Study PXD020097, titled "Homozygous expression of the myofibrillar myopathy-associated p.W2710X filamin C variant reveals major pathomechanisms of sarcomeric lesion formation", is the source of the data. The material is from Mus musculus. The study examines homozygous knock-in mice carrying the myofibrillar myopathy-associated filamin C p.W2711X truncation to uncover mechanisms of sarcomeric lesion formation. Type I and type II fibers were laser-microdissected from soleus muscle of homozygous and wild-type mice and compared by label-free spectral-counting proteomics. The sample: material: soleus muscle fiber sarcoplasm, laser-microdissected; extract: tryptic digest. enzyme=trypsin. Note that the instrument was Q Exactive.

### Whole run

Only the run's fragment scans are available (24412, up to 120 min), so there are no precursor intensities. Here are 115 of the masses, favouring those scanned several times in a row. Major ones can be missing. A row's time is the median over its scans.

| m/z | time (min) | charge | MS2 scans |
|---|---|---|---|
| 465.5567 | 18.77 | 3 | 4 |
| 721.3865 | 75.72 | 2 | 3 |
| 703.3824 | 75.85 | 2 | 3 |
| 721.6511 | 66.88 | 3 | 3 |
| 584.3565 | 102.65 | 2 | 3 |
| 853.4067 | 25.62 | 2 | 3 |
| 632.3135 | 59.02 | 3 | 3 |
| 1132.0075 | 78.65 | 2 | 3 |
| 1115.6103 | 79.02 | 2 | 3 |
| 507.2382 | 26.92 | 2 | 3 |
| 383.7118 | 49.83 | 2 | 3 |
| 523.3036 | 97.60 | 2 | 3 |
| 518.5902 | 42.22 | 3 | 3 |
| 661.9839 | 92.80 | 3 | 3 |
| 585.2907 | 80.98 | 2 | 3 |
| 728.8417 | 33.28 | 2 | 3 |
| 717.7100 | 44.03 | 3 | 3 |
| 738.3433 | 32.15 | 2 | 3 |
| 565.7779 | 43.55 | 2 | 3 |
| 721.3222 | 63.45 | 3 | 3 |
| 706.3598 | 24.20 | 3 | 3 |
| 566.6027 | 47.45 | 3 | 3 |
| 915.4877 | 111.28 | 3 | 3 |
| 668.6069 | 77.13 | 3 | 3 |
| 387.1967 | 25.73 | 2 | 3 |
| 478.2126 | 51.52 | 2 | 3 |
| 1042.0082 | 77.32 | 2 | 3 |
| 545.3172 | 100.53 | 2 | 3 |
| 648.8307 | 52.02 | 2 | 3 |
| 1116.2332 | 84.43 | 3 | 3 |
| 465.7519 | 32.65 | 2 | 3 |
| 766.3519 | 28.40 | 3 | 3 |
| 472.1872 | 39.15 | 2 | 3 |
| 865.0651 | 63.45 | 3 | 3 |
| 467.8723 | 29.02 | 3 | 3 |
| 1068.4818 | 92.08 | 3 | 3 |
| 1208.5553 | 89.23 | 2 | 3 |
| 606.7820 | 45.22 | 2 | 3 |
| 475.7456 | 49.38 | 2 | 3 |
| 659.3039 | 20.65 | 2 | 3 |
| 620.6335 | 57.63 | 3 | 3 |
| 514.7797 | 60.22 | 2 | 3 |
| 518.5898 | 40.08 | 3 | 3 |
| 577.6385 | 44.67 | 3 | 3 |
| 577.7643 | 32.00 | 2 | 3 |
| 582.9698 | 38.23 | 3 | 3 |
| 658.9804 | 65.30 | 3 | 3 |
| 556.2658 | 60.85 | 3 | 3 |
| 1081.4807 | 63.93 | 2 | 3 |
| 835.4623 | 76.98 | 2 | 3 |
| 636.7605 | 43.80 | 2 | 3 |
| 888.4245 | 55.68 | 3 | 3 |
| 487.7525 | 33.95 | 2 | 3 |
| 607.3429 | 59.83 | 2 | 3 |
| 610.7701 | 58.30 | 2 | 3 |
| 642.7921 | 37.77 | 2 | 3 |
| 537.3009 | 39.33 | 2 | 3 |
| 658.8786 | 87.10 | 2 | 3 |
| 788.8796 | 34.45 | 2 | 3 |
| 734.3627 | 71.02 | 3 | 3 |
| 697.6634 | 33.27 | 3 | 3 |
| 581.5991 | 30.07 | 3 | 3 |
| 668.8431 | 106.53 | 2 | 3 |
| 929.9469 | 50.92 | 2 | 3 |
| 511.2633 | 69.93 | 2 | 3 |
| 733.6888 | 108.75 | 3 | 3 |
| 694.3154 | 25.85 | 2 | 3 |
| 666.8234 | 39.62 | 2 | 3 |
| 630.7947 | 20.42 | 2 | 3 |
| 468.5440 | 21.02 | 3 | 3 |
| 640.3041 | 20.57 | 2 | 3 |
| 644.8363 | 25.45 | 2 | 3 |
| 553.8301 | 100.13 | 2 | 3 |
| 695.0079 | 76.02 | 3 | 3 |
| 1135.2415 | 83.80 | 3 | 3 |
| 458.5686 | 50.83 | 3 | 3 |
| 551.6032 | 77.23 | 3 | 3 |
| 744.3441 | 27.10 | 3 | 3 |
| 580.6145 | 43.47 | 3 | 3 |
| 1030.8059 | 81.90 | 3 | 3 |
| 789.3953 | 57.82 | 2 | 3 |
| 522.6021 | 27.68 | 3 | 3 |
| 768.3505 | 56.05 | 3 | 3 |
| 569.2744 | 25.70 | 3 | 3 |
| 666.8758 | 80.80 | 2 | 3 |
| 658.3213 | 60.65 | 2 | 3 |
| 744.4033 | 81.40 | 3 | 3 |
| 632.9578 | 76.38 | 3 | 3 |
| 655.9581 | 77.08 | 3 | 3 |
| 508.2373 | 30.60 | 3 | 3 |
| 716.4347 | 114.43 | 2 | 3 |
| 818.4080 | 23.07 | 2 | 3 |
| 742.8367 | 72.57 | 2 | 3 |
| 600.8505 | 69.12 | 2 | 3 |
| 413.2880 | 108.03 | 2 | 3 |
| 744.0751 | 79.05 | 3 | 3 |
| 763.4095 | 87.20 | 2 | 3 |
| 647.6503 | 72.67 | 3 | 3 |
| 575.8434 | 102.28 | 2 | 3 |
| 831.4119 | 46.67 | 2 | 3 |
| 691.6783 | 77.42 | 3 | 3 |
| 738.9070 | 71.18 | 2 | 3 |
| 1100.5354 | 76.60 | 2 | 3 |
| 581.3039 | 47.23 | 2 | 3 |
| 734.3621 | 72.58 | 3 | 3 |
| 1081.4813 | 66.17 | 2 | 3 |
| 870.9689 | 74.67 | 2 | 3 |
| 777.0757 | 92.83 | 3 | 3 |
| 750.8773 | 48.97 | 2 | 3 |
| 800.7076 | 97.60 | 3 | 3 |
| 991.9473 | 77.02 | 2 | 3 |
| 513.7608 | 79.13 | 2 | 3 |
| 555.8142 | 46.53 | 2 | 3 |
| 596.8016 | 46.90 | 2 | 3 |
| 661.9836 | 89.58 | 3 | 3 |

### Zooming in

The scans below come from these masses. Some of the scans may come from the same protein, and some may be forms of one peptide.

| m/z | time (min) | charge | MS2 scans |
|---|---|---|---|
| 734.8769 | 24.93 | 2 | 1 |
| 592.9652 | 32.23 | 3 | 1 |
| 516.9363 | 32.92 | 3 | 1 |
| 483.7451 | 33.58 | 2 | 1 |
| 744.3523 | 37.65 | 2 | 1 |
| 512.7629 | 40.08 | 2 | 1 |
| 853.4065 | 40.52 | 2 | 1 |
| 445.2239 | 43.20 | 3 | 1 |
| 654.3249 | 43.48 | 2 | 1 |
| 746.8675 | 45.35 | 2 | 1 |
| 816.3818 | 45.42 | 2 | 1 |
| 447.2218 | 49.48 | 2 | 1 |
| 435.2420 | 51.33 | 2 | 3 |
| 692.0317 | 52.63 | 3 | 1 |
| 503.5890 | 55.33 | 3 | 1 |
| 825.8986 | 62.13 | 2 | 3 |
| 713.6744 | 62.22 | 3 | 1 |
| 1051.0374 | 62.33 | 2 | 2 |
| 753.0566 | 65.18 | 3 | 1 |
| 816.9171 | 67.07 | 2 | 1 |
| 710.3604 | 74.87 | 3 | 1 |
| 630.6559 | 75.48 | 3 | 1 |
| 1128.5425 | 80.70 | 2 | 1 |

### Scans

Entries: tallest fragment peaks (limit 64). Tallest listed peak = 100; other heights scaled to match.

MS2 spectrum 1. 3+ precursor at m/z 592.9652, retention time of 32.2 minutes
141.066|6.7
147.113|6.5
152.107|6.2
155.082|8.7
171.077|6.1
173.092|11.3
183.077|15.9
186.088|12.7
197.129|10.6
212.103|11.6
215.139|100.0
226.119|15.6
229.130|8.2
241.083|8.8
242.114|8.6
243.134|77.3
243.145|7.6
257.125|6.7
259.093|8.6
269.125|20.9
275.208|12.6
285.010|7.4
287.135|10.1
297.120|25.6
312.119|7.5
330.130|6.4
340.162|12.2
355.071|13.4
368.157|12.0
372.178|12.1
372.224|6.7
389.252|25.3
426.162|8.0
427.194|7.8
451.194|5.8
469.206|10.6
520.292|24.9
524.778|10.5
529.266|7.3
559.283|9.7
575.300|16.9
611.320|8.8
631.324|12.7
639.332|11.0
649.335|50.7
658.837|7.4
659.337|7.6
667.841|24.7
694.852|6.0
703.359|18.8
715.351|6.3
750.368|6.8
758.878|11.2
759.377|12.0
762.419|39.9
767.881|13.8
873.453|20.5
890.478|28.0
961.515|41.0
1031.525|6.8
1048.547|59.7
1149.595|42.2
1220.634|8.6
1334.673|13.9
Identified fragments:
| m/z | ion |
|---|---|
| 147.113 | y1 |
| 275.208 | y2 |
| 389.252 | y3 |
| 520.292 | y4 |
| 649.335 | y5 |
| 762.419 | y6 |
| 890.478 | y7 |
| 961.515 | y8 |
| 1048.547 | y9 |
| 524.778 | y9^2+ |
| 1149.595 | y10 |
| 575.300 | y10^2+ |
| 1220.634 | y11 |
| 639.332 | y12^2+ |
| 1334.673 | y13 |
| 667.841 | y13^2+ |
| 703.359 | y14^2+ |
| 767.881 | y15^2+ |
| 243.134 | b2 |
| 372.178 | b3 |
| 372.224 | y3-NH3 |
| 631.324 | y5-H2O |
| 873.453 | y7-NH3 |
| 1031.525 | y9-NH3 |
| 658.837 | y13-H2O^2+ |
| 694.852 | y14-NH3^2+ |
| 758.878 | y15-H2O^2+ |
| 215.139 | a2 |
| 155.082 | internal-AT-H2O |
| 173.092 | internal-AT |
| 186.088 | internal-AGG |
| 241.083 | internal-EE-H2O |
| 243.145 | internal-NK |
| 257.125 | internal-AGGA |
| 259.093 | internal-EE |
| 269.125 | internal-SAQ-H2O |
| 287.135 | internal-SAQ |
| 312.119 | internal-EEA-H2O |
| 330.130 | internal-EEA |
| 659.337 | y13-H2O^2+ 13C |
| 759.377 | y15-H2O^2+ 13C |
Peptide: LEEAGGATSAQIEMNKK
Confidence: 99%
From: Myosin-2 (Myh2, G3UW82) (or a close relative)

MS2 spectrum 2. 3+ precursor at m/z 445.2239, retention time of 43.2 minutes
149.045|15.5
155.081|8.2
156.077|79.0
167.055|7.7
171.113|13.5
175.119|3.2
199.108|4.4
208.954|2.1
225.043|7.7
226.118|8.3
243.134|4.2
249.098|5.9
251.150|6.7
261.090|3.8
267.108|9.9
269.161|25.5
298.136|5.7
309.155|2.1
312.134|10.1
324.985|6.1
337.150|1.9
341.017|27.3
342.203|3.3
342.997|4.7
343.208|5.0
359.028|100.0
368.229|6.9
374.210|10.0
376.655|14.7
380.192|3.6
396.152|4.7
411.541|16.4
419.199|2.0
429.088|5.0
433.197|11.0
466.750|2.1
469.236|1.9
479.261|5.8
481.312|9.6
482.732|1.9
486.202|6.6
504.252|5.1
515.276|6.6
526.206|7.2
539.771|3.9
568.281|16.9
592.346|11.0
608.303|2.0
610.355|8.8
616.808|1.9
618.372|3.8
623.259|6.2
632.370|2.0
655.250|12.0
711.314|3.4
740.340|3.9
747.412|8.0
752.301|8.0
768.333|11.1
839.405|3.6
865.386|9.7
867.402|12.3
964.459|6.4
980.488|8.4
Identified fragments:
| m/z | ion |
|---|---|
| 156.077 | y1 |
| 269.161 | y2 |
| 368.229 | y3 |
| 481.312 | y4 |
| 610.355 | y5 |
| 747.412 | y6 |
| 374.210 | y6^2+ |
| 504.252 | y8^2+ |
| 539.771 | y9^2+ |
| 568.281 | y10^2+ |
| 616.808 | y11^2+ |
| 411.541 | y11^3+ |
| 199.108 | b2 |
| 251.150 | y2-H2O |
| 592.346 | y5-H2O |
| 309.155 | b4-H2O |
| 171.113 | a2 |
| 226.118 | internal-PGA |
| 342.203 | internal-ELV |
| 380.192 | internal-HEL |
| 396.152 | internal-EHE |
| 479.261 | internal-HELV |
| 486.202 | internal-PGAME |
| 623.259 | internal-PGAMEH |
Peptide: TPGAMEHELVLH
Confidence: 99%
From: Myosin-2 (Myh2, G3UW82) (or a close relative)

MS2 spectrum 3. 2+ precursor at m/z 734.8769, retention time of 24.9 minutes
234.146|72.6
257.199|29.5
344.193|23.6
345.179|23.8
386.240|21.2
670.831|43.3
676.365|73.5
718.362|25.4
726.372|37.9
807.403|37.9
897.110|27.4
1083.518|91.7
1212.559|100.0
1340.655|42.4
Identified fragments:
| m/z | ion |
|---|---|
| 234.146 | y2 |
| 676.365 | y6 |
| 807.403 | y7 |
| 1083.518 | y9 |
| 1212.559 | y10 |
| 1340.655 | y11 |
| 670.831 | y11^2+ |
| 257.199 | b2 |
| 386.240 | b3 |
| 344.193 | y3-H2O |
| 345.179 | y3-NH3 |
| 726.372 | precursor-NH3^2+ |
Peptide: KKEFEMSNLQSK
Confidence: 99%
From: Myosin-2 (Myh2, G3UW82) (or a close relative)

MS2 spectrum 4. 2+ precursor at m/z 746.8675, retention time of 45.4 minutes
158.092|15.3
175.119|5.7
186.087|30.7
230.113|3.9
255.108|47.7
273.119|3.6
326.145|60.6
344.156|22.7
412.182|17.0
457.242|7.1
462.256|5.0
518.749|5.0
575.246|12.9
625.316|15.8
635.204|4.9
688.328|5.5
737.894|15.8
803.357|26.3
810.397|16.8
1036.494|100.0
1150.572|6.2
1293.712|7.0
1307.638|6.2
Identified fragments:
| m/z | ion |
|---|---|
| 462.256 | y4 |
| 625.316 | y5 |
| 810.397 | y7 |
| 1036.494 | y9 |
| 518.749 | y9^2+ |
| 1307.638 | y12 |
| 186.087 | b2 |
| 273.119 | b3 |
| 344.156 | b4 |
| 457.242 | b5 |
| 255.108 | b3-H2O |
| 326.145 | b4-H2O |
| 158.092 | a2 |
| 230.113 | internal-ASA |
| 412.182 | internal-PEGQ |
| 575.246 | internal-PEGQY |
| 688.328 | internal-PEGQYI |
Peptide: NASAIPEGQYIDSK
Confidence: 99%
From: Myosin-2 (Myh2, G3UW82)

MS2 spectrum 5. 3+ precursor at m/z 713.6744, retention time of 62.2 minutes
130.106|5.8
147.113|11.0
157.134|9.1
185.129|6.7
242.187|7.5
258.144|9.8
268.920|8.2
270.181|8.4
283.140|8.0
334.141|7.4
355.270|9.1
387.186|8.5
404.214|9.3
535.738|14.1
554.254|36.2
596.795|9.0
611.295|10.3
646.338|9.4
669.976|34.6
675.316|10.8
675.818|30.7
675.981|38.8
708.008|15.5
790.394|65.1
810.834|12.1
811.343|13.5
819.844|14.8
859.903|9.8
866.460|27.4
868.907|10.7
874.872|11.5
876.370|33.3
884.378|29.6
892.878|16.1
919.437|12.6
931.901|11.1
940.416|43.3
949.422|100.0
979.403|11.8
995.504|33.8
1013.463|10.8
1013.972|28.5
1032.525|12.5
Identified fragments:
| m/z | ion |
|---|---|
| 147.113 | y1 |
| 404.214 | y3 |
| 646.338 | y5 |
| 790.394 | y7 |
| 919.437 | y8 |
| 1032.525 | y9 |
| 892.878 | y15^2+ |
| 949.422 | y16^2+ |
| 1013.463 | y17^2+ |
| 675.981 | y17^3+ |
| 242.187 | b2 |
| 355.270 | b3 |
| 554.254 | b9^2+ |
| 675.316 | b11^2+ |
| 258.144 | y2-H2O |
| 387.186 | y3-NH3 |
| 940.416 | y16-H2O^2+ |
| 859.903 | b15-NH3^2+ |
| 708.008 | precursor-NH3^3+ |
Peptide: IKLEQQVDDLEGSLEQEK and a calcium ion in place of two protons (+37.947 Da), position not fixed by the fragments
Confidence: 90%
From: Myosin-2 (Myh2, G3UW82) (or a close relative)

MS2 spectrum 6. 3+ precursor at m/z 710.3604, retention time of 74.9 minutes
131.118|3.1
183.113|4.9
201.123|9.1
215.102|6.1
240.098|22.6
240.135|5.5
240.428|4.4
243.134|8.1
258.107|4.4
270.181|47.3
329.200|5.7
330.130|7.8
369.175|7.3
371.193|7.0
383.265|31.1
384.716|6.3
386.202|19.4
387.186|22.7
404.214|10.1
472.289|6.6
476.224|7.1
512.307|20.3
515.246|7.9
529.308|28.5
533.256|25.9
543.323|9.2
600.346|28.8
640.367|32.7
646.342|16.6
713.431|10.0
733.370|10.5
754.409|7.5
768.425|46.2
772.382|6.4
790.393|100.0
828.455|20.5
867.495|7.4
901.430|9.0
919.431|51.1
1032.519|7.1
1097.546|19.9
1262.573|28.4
Against scan 5, the neutral mass is about 9.94 Da lighter. The peaks in common include scan 5's y3, y5, y7, y8 and y9.
Identified fragments:
| m/z | ion |
|---|---|
| 404.214 | y3 |
| 533.256 | y4 |
| 646.342 | y5 |
| 733.370 | y6 |
| 790.393 | y7 |
| 919.431 | y8 |
| 1032.519 | y9 |
| 1262.573 | y11 |
| 270.181 | b2 |
| 383.265 | b3 |
| 512.307 | b4 |
| 640.367 | b5 |
| 768.425 | b6 |
| 384.716 | b6^2+ |
| 867.495 | b7 |
| 1097.546 | b9 |
| 386.202 | y3-H2O |
| 387.186 | y3-NH3 |
| 515.246 | y4-H2O |
| 772.382 | y7-H2O |
| 901.430 | y8-H2O |
| 183.113 | internal-SL-H2O |
| 201.123 | internal-SL |
| 215.102 | internal-VD |
| 240.098 | internal-EQ-H2O |
| 243.134 | internal-LE |
| 258.107 | internal-EQ |
| 330.130 | internal-VDD |
| 371.193 | internal-LEQ |
Peptide: [+27.9949]-IKLEQQVDDLEGSLEQEK
Confidence: 75%
Could also be: IK[+27.9949]LEQQVDDLEGSLEQEK (15%)
From: Myosin-2 (Myh2, G3UW82) (or a close relative)

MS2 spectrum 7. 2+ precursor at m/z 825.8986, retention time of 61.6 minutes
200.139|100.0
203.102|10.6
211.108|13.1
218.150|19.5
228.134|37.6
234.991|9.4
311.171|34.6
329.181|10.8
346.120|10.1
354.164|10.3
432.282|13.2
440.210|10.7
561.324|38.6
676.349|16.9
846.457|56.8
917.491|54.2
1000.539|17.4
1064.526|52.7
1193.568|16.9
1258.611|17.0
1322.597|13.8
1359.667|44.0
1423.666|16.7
Identified fragments:
| m/z | ion |
|---|---|
| 218.150 | y2 |
| 432.282 | y4 |
| 561.324 | y5 |
| 676.349 | y6 |
| 846.457 | y8 |
| 917.491 | y9 |
| 1064.526 | y10 |
| 1193.568 | y11 |
| 1423.666 | y13 |
| 228.134 | b2 |
| 329.181 | b3 |
| 1258.611 | y12-CH4SO |
| 1359.667 | y13-CH4SO |
| 211.108 | b2-NH3 |
| 311.171 | b3-H2O |
| 440.210 | b4-H2O |
| 200.139 | a2 |
Peptide: NLTEEM[+15.9949]AGLDETIAK
Confidence: 99%
From: Myosin-2 (Myh2, G3UW82) (or a close relative)

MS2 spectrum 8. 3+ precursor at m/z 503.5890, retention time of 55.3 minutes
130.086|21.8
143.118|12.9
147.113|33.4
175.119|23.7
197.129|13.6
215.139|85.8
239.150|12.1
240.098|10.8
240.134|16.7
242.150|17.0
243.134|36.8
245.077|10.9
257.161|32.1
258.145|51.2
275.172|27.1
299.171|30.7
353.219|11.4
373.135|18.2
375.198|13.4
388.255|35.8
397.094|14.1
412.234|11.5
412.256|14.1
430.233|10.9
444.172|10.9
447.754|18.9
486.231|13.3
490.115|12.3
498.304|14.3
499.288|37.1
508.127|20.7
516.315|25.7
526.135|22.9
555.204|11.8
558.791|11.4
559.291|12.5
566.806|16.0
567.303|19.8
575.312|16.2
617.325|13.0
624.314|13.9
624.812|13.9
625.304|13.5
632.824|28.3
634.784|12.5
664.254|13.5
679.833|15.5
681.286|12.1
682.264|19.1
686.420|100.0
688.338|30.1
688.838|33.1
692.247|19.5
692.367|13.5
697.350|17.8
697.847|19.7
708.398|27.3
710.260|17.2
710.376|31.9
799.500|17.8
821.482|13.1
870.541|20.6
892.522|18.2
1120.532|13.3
Identified fragments:
| m/z | ion |
|---|---|
| 147.113 | y1 |
| 275.172 | y2 |
| 388.255 | y3 |
| 516.315 | y4 |
| 686.420 | y6 |
| 799.500 | y7 |
| 870.541 | y8 |
| 243.134 | b2 |
| 710.260 | b6 |
| 130.086 | y1-NH3 |
| 257.161 | y2-H2O |
| 258.145 | y2-NH3 |
| 498.304 | y4-H2O |
| 499.288 | y4-NH3 |
| 567.303 | y10-H2O^2+ |
| 624.812 | y11-H2O^2+ |
| 625.304 | y11-NH3^2+ |
| 692.247 | b6-H2O |
| 215.139 | a2 |
| 682.264 | a6 |
| 242.150 | internal-IQ |
| 245.077 | internal-ED |
| 299.171 | internal-GIQ |
| 397.094 | internal-DE[+23.9581]Q |
| 412.256 | internal-IGIQ |
| 526.135 | internal-EDE[+23.9581]Q |
Peptide: IEDEQAIGIQLQK plus an aluminium ion in place of three protons (+23.958 Da), site not determined
Confidence: 90%
From: Myosin-2 (Myh2, G3UW82)

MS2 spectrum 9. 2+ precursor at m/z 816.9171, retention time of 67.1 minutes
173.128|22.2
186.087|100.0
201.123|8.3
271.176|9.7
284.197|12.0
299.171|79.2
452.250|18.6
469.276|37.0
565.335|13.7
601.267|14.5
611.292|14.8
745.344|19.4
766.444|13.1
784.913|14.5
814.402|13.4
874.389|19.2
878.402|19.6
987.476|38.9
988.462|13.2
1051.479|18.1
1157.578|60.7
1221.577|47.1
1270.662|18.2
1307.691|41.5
Identified fragments:
| m/z | ion |
|---|---|
| 1051.479 | y8 |
| 1221.577 | y10 |
| 611.292 | y10^2+ |
| 186.087 | b2 |
| 299.171 | b3 |
| 469.276 | b5 |
| 745.344 | y6-CH4SO |
| 874.389 | y7-CH4SO |
| 987.476 | y8-CH4SO |
| 1157.578 | y10-CH4SO |
| 1270.662 | y11-CH4SO |
| 1307.691 | b12-CH4SO |
| 271.176 | a3 |
| 784.913 | precursor-CH4SO^2+ |
| 284.197 | internal-GLL |
Peptide: [+57.0215]-AGLLGLLEEM[+15.9949]RDDK
Confidence: 30%
Could also be: another sequence or form (70%)
From: Myosin-2 (Myh2, G3UW82) (or a close relative), if the peptide is right

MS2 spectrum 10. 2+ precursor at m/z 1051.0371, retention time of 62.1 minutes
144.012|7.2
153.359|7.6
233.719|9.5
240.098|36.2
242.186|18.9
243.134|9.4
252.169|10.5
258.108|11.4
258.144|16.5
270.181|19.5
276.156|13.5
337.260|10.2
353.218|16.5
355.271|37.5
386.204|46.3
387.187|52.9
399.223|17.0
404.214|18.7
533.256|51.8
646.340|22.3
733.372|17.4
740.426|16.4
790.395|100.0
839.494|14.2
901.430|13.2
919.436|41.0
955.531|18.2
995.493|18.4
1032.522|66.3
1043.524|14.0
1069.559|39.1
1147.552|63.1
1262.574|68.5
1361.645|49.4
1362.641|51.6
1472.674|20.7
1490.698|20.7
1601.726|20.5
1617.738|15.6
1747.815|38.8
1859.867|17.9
Against scan 5, the neutral mass is about 37.94 Da lighter. The peaks in common include scan 5's b2, b3, y3, y5, y7, y8 and y9.
Identified fragments:
| m/z | ion |
|---|---|
| 276.156 | y2 |
| 404.214 | y3 |
| 533.256 | y4 |
| 646.340 | y5 |
| 733.372 | y6 |
| 790.395 | y7 |
| 919.436 | y8 |
| 1032.522 | y9 |
| 1147.552 | y10 |
| 1262.574 | y11 |
| 1361.645 | y12 |
| 1859.867 | y16 |
| 242.186 | b2 |
| 355.271 | b3 |
| 740.426 | b6 |
| 839.494 | b7 |
| 1069.559 | b9 |
| 258.144 | y2-H2O |
| 386.204 | y3-H2O |
| 387.187 | y3-NH3 |
| 901.430 | y8-H2O |
| 1472.674 | y13-NH3 |
| 337.260 | b3-H2O |
| 240.098 | internal-EQ-H2O |
| 243.134 | internal-LE |
| 258.108 | internal-EQ |
| 1362.641 | y12 13C |
Peptide: IKLEQQVDDLEGSLEQEK
Confidence: 99%
From: Myosin-2 (Myh2, G3UW82) (or a close relative)

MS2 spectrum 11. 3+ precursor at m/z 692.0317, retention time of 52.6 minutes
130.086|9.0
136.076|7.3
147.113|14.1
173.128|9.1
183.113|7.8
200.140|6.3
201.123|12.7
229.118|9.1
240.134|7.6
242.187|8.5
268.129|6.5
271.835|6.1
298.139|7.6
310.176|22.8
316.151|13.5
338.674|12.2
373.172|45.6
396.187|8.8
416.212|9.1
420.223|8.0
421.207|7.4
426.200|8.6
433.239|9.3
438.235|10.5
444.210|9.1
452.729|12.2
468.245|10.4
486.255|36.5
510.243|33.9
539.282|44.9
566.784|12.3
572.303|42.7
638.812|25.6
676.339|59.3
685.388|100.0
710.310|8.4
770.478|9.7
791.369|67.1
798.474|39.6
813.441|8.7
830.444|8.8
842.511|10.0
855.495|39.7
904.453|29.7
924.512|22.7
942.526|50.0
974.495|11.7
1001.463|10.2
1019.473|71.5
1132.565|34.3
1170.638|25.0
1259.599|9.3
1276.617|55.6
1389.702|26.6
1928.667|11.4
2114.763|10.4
Identified fragments:
| m/z | ion |
|---|---|
| 147.113 | y1 |
| 310.176 | y2 |
| 438.235 | y3 |
| 539.282 | y4 |
| 676.339 | y5 |
| 338.674 | y5^2+ |
| 791.369 | y6 |
| 396.187 | y6^2+ |
| 904.453 | y7 |
| 452.729 | y7^2+ |
| 1019.473 | y8 |
| 510.243 | y8^2+ |
| 1132.565 | y9 |
| 566.784 | y9^2+ |
| 1276.617 | y11 |
| 638.812 | y11^2+ |
| 1389.702 | y12 |
| 200.140 | b2 |
| 416.212 | b4 |
| 572.303 | b5 |
| 685.388 | b6 |
| 798.474 | b7 |
| 855.495 | b8 |
| 942.526 | b9 |
| 1170.638 | b11 |
| 130.086 | y1-NH3 |
| 420.223 | y3-H2O |
| 421.207 | y3-NH3 |
| 1001.463 | y8-H2O |
| 1259.599 | y11-NH3 |
| 183.113 | b2-NH3 |
| 924.512 | b9-H2O |
| 770.478 | a7 |
| 173.128 | internal-SI-CO |
| 201.123 | internal-SI |
| 229.118 | internal-ID |
| 298.139 | internal-SID-H2O |
| 316.151 | internal-SID |
| 373.172 | internal-SEK[+27.9949] |
| 444.210 | internal-ASEK[+27.9949] |
| 486.255 | internal-SEK[+27.9949]L |
| 136.076 | imm Y |
Peptide: KASEK[+27.9949]LLGSIDIDHTQYK
Confidence: 60%
Could also be: [+27.9949]-KASEKLLGSIDIDHTQYK (25%); another sequence or form (15%)
From: Myosin-2 (Myh2, G3UW82) (or a close relative)

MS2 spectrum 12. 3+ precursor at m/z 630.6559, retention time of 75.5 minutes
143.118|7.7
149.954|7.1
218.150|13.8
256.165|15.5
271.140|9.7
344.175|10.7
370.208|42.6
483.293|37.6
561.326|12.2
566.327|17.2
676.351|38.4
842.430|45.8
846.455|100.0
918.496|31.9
Relative to scan 7, the neutral mass is about 239.16 Da heavier. Recurring here: that scan's y2, y5, y6 and y8.
Identified fragments:
| m/z | ion |
|---|---|
| 218.150 | y2 |
| 561.326 | y5 |
| 676.351 | y6 |
| 846.455 | y8 |
| 256.165 | b2 |
| 370.208 | b3 |
| 483.293 | b4 |
| 842.430 | b7 |
| 566.327 | b5-H2O |
Peptide: [+27.9949]-VKNLTEEMAGLDETIAK
Confidence: 85%
Could also be: VK[+27.9949]NLTEEMAGLDETIAK (5%)
From: Myosin-2 (Myh2, G3UW82) (or a close relative)

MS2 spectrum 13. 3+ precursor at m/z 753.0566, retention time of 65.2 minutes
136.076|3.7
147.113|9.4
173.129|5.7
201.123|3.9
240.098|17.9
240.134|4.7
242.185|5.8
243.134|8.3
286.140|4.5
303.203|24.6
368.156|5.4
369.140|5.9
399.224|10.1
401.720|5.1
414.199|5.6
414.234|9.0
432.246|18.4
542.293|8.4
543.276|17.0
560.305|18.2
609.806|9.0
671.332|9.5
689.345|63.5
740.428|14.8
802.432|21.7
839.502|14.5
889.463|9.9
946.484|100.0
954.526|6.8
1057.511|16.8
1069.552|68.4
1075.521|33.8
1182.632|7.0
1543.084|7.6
Relative to scan 10, the neutral mass is about 156.09 Da heavier. Shared peaks include scan 10's b2, b6, b7 and b9. Moved by the same mass: scan 10's y2 to 432.246 (y3 here), y3 to 560.305 (y4 here), y4 to 689.345 (y5 here), y5 to 802.432 (y6 here), y6 to 889.463 (y7 here).
Identified fragments:
| m/z | ion |
|---|---|
| 147.113 | y1 |
| 303.203 | y2 |
| 432.246 | y3 |
| 560.305 | y4 |
| 689.345 | y5 |
| 802.432 | y6 |
| 401.720 | y6^2+ |
| 889.463 | y7 |
| 946.484 | y8 |
| 1075.521 | y9 |
| 242.185 | b2 |
| 740.428 | b6 |
| 839.502 | b7 |
| 954.526 | b8 |
| 1069.552 | b9 |
| 1182.632 | b10 |
| 414.234 | y3-H2O |
| 542.293 | y4-H2O |
| 543.276 | y4-NH3 |
| 671.332 | y5-H2O |
| 1057.511 | y9-H2O |
| 173.129 | internal-SL-CO |
| 201.123 | internal-SL |
| 243.134 | internal-LE |
| 286.140 | internal-EK[+27.9949] |
| 414.199 | internal-QEK[+27.9949] |
Peptide: IKLEQQVDDLEGSLEQEK[+27.9949]K
Confidence: 90%
From: Myosin-2 (Myh2, G3UW82) (or a close relative)

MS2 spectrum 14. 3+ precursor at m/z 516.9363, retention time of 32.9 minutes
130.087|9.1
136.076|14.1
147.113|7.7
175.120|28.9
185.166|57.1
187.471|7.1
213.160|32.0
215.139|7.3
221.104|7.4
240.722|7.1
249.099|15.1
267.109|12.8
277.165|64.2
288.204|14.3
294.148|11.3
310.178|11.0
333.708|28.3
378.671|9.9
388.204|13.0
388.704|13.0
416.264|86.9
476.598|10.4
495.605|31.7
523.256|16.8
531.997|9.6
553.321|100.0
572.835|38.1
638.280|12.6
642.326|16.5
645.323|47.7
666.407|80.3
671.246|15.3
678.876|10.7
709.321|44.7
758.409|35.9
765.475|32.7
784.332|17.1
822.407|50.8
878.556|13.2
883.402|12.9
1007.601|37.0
Identified fragments:
| m/z | ion |
|---|---|
| 175.120 | y1 |
| 288.204 | y2 |
| 416.264 | y3 |
| 553.321 | y4 |
| 277.165 | y4^2+ |
| 666.407 | y5 |
| 333.708 | y5^2+ |
| 765.475 | y6 |
| 878.556 | y7 |
| 1007.601 | y8 |
| 572.835 | y9^2+ |
| 671.246 | b6 |
| 784.332 | b7 |
| 883.402 | b8 |
| 495.605 | precursor-CH4SO^3+ |
| 185.166 | internal-LV-CO |
| 213.160 | internal-LV |
| 249.099 | internal-EH-H2O |
| 267.109 | internal-EH |
Peptide: GAM[+15.9949]EHELVLHQLR
Confidence: 99%
From: Myosin-2 (Myh2, G3UW82) (or a close relative)

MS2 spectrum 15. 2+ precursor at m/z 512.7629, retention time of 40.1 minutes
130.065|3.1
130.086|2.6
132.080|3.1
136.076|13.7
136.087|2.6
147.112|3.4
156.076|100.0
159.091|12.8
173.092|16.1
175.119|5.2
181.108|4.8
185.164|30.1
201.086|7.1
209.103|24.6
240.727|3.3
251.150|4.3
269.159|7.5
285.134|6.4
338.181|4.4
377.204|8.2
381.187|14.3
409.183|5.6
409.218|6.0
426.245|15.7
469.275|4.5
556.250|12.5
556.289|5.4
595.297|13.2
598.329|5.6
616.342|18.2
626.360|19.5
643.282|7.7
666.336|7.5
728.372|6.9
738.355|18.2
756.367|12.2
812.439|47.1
Identified fragments:
| m/z | ion |
|---|---|
| 156.076 | y1 |
| 269.159 | y2 |
| 469.275 | y4 |
| 616.342 | y5 |
| 377.204 | y6^2+ |
| 201.086 | b2 |
| 409.183 | b4 |
| 556.250 | b5 |
| 643.282 | b6 |
| 756.367 | b7 |
| 251.150 | y2-H2O |
| 598.329 | y5-H2O |
| 738.355 | b7-H2O |
| 173.092 | a2 |
| 381.187 | a4 |
| 728.372 | a7 |
| 181.108 | internal-AH-CO |
| 209.103 | internal-AH |
| 285.134 | internal-HF |
Peptide: AEAHFSLIH
Confidence: 99%
From: Myosin-2 (Myh2, G3UW82)

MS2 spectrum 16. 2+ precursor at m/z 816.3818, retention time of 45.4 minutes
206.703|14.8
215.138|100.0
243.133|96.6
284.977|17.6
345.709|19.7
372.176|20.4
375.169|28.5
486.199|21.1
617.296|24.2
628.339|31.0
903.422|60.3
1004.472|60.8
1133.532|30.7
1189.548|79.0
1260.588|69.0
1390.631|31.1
Identified fragments:
| m/z | ion |
|---|---|
| 375.169 | y3 |
| 617.296 | y5 |
| 903.422 | y8 |
| 1004.472 | y9 |
| 1189.548 | y12 |
| 1260.588 | y13 |
| 243.133 | b2 |
| 372.176 | b3 |
| 486.199 | y4-H2O |
| 215.138 | a2 |
Peptide: LEEAGGATSAQIEMN[-17.0265]K
Confidence: 40%
Could also be: another sequence or form (60%)
From: Myosin-2 (Myh2, G3UW82) (or a close relative), if the peptide is right

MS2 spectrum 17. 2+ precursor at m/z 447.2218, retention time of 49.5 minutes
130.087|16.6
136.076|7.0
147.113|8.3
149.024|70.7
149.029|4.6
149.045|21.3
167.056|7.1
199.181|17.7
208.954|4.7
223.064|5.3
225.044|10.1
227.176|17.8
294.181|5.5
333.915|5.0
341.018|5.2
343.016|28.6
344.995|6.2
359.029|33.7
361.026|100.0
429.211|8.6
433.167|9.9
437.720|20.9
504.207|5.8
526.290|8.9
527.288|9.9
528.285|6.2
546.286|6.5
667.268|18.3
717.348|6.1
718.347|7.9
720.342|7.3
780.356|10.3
Identified fragments:
| m/z | ion |
|---|---|
| 147.113 | y1 |
| 294.181 | y2 |
| 433.167 | y3 |
| 504.207 | y4 |
| 667.268 | y5 |
| 780.356 | y6 |
| 227.176 | b2 |
| 130.087 | y1-NH3 |
| 199.181 | a2 |
| 136.076 | imm Y |
Peptide: ILYADFK, carrying an aluminium ion in place of three protons (+23.958 Da) at an undetermined site
Confidence: 90%
From: Myosin-2 (Myh2, G3UW82) (or a close relative)

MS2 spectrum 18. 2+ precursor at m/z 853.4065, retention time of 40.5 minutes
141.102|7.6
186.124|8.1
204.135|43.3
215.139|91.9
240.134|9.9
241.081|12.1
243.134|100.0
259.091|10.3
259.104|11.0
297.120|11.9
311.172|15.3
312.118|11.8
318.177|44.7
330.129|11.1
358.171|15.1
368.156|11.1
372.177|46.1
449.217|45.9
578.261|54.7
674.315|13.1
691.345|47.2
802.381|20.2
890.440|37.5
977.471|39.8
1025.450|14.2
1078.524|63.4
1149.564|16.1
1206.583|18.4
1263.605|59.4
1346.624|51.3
Identified fragments: none made
Peptide: none found

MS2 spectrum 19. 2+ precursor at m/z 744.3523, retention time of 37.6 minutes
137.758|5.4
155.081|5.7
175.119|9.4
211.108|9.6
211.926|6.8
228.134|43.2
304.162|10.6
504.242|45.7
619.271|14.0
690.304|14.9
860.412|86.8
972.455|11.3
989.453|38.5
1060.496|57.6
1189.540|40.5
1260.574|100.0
Identified fragments:
| m/z | ion |
|---|---|
| 175.119 | y1 |
| 304.162 | y2 |
| 504.242 | y4 |
| 619.271 | y5 |
| 690.304 | y6 |
| 860.412 | y8 |
| 989.453 | y9 |
| 1060.496 | y10 |
| 1189.540 | y11 |
| 1260.574 | y12 |
| 228.134 | b2 |
| 211.108 | b2-NH3 |
Peptide: VQAEAEGLADAEER
Confidence: 99%
From: Myosin-2 (Myh2, G3UW82)

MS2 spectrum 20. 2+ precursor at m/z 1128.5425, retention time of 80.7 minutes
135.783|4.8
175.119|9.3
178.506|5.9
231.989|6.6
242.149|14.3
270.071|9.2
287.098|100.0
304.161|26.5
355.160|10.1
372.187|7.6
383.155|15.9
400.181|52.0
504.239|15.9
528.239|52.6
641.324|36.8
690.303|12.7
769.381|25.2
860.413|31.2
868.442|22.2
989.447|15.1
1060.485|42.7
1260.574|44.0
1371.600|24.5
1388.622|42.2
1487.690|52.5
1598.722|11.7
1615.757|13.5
Relative to scan 19, this peptide measures about 768.38 Da heavier. Shared peaks include scan 19's y1, y2, y4, y6, y8, y9, y10 and y12.
Identified fragments:
| m/z | ion |
|---|---|
| 175.119 | y1 |
| 304.161 | y2 |
| 504.239 | y4 |
| 690.303 | y6 |
| 860.413 | y8 |
| 989.447 | y9 |
| 1060.485 | y10 |
| 1260.574 | y12 |
| 1388.622 | y13 |
| 1487.690 | y14 |
| 1615.757 | y15 |
| 287.098 | b2 |
| 400.181 | b3 |
| 528.239 | b4 |
| 641.324 | b5 |
| 769.381 | b6 |
| 868.442 | b7 |
| 1371.600 | y13-NH3 |
| 1598.722 | y15-NH3 |
| 270.071 | b2-NH3 |
| 383.155 | b3-NH3 |
| 372.187 | a3 |
| 242.149 | internal-LQ |
Peptide: [+57.0215]-NDLQLQVQAEAEGLADAEER
Confidence: 70%
Could also be: another sequence or form (30%)
From: Myosin-2 (Myh2, G3UW82), if the peptide is right

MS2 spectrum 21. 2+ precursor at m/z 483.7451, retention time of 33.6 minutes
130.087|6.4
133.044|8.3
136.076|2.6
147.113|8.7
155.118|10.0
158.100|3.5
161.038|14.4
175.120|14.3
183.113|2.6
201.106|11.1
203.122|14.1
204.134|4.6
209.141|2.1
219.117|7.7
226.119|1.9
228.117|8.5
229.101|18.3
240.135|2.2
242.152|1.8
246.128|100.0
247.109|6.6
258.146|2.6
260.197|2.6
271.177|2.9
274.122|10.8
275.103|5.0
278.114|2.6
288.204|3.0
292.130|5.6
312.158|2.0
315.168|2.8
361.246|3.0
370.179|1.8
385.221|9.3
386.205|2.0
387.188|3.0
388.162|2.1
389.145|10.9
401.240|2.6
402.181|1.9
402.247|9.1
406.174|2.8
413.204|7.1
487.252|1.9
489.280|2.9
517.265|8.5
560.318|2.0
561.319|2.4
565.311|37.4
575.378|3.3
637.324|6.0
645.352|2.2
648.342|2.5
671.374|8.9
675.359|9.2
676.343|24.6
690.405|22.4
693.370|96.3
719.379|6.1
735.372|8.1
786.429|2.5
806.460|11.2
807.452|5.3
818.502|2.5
Identified fragments:
| m/z | ion |
|---|---|
| 175.120 | y1 |
| 288.204 | y2 |
| 402.247 | y3 |
| 565.311 | y4 |
| 693.370 | y5 |
| 806.460 | y6 |
| 274.122 | b2 |
| 402.181 | b3 |
| 271.177 | y2-NH3 |
| 385.221 | y3-NH3 |
| 676.343 | y5-NH3 |
| 133.044 | a1 |
| 246.128 | a2 |
| 242.152 | internal-IQ |
| 278.114 | internal-YN |
| 292.130 | internal-QY |
| 406.174 | internal-QYN |
| 136.076 | imm Y |
Peptide: C[+57.0215]IQYNIR
Confidence: 99%
From: Myosin-2 (Myh2, G3UW82) (or a close relative)

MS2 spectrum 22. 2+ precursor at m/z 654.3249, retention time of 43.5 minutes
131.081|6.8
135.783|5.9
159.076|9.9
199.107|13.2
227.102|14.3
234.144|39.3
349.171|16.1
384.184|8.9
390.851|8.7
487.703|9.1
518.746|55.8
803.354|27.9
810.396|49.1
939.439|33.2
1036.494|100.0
Relative to scan 4, the neutral mass is about 185.09 Da lighter. Shared peaks include that scan's y7, y9 and y9^2+. Moved by the same mass: scan 4's b4 to 159.076 (b2 here).
Identified fragments:
| m/z | ion |
|---|---|
| 234.144 | y2 |
| 349.171 | y3 |
| 810.396 | y7 |
| 939.439 | y8 |
| 1036.494 | y9 |
| 518.746 | y9^2+ |
| 159.076 | b2 |
| 131.081 | a2 |
| 199.107 | internal-PE-CO |
| 227.102 | internal-PE |
Peptide: SAIPEGQYIDSK
Confidence: 99%
From: Myosin-2 (Myh2, G3UW82)

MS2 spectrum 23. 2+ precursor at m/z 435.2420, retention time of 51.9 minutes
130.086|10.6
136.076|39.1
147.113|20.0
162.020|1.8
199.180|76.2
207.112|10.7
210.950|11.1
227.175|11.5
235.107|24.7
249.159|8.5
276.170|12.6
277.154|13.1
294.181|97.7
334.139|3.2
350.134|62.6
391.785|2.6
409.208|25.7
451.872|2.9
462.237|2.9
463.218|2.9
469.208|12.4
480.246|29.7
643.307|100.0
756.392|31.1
Relative to scan 17, the neutral mass is about 23.96 Da lighter. The peaks in common include scan 17's b2, y1 and y2. Shifted by that mass: scan 17's y3 to 409.208, y4 to 480.246, y5 to 643.307, y6 to 756.392.
Identified fragments:
| m/z | ion |
|---|---|
| 147.113 | y1 |
| 294.181 | y2 |
| 409.208 | y3 |
| 480.246 | y4 |
| 643.307 | y5 |
| 756.392 | y6 |
| 227.175 | b2 |
| 130.086 | y1-NH3 |
| 276.170 | y2-H2O |
| 277.154 | y2-NH3 |
| 462.237 | y4-H2O |
| 463.218 | y4-NH3 |
| 199.180 | a2 |
| 207.112 | internal-YA-CO |
| 235.107 | internal-YA |
| 334.139 | internal-ADF |
| 350.134 | internal-YAD |
| 136.076 | imm Y |
Peptide: ILYADFK
Confidence: 99%
From: Myosin-2 (Myh2, G3UW82) (or a close relative)

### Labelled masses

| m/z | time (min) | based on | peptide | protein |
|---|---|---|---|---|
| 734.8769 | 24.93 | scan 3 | KKEFEMSNLQSK | Myh2 (or a close relative) |
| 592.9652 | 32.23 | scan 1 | LEEAGGATSAQIEMNKK | Myh2 (or a close relative) |
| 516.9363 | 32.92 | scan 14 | GAM[+15.9949]EHELVLHQLR | Myh2 (or a close relative) |
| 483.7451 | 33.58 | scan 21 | C[+57.0215]IQYNIR | Myh2 (or a close relative) |
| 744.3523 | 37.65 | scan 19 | VQAEAEGLADAEER | Myh2 |
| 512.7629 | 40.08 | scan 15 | AEAHFSLIH | Myh2 |
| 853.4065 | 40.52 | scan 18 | unassigned | - |
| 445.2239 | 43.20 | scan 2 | TPGAMEHELVLH | Myh2 (or a close relative) |
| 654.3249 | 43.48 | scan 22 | SAIPEGQYIDSK | Myh2 |
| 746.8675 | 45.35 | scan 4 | NASAIPEGQYIDSK | Myh2 |
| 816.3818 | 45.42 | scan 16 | LEEAGGATSAQIEMN[-17.0265]K (only a guess) | Myh2 (or a close relative), if the peptide is right |
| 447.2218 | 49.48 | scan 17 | ILYADFK, carrying an aluminium ion in place of three protons (+23.958 Da) at an undetermined site | Myh2 (or a close relative) |
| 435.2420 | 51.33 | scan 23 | ILYADFK | Myh2 (or a close relative) |
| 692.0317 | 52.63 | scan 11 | KASEK[+27.9949]LLGSIDIDHTQYK (site uncertain) | Myh2 (or a close relative) |
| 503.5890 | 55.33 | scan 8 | IEDEQAIGIQLQK and an aluminium ion in place of three protons (+23.958 Da), position not fixed by the fragments | Myh2 |
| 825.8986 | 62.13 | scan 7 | NLTEEM[+15.9949]AGLDETIAK | Myh2 (or a close relative) |
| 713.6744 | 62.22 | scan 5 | IKLEQQVDDLEGSLEQEK plus a calcium ion in place of two protons (+37.947 Da), site not determined | Myh2 (or a close relative) |
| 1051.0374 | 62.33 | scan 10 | IKLEQQVDDLEGSLEQEK | Myh2 (or a close relative) |
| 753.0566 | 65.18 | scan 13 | IKLEQQVDDLEGSLEQEK[+27.9949]K | Myh2 (or a close relative) |
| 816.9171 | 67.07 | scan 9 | [+57.0215]-AGLLGLLEEM[+15.9949]RDDK (only a guess) | Myh2 (or a close relative), if the peptide is right |
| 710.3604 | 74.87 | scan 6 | [+27.9949]-IKLEQQVDDLEGSLEQEK (site uncertain) | Myh2 (or a close relative) |
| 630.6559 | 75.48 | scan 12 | [+27.9949]-VKNLTEEMAGLDETIAK (site uncertain) | Myh2 (or a close relative) |
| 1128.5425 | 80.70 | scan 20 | [+57.0215]-NDLQLQVQAEAEGLADAEER (uncertain) | Myh2, if the peptide is right |

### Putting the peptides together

- Scans 1, 2, 3, 4, 5, 6, 7, 8, 10, 11, 12, 13, 14, 15, 17, 19, 21, 22 and 23: 16 peptides of Myosin-2 (Myh2, G3UW82). These scans cover residues 576-584, 687-701, 720-726, 733-764, 820-826, 898-911, 982-998, 1032-1050, 1089-1113 and 1157-1173 of its 1942 residues. 11 of the peptides could also come from a close relative. Scans 9, 16 and 20 may belong here too.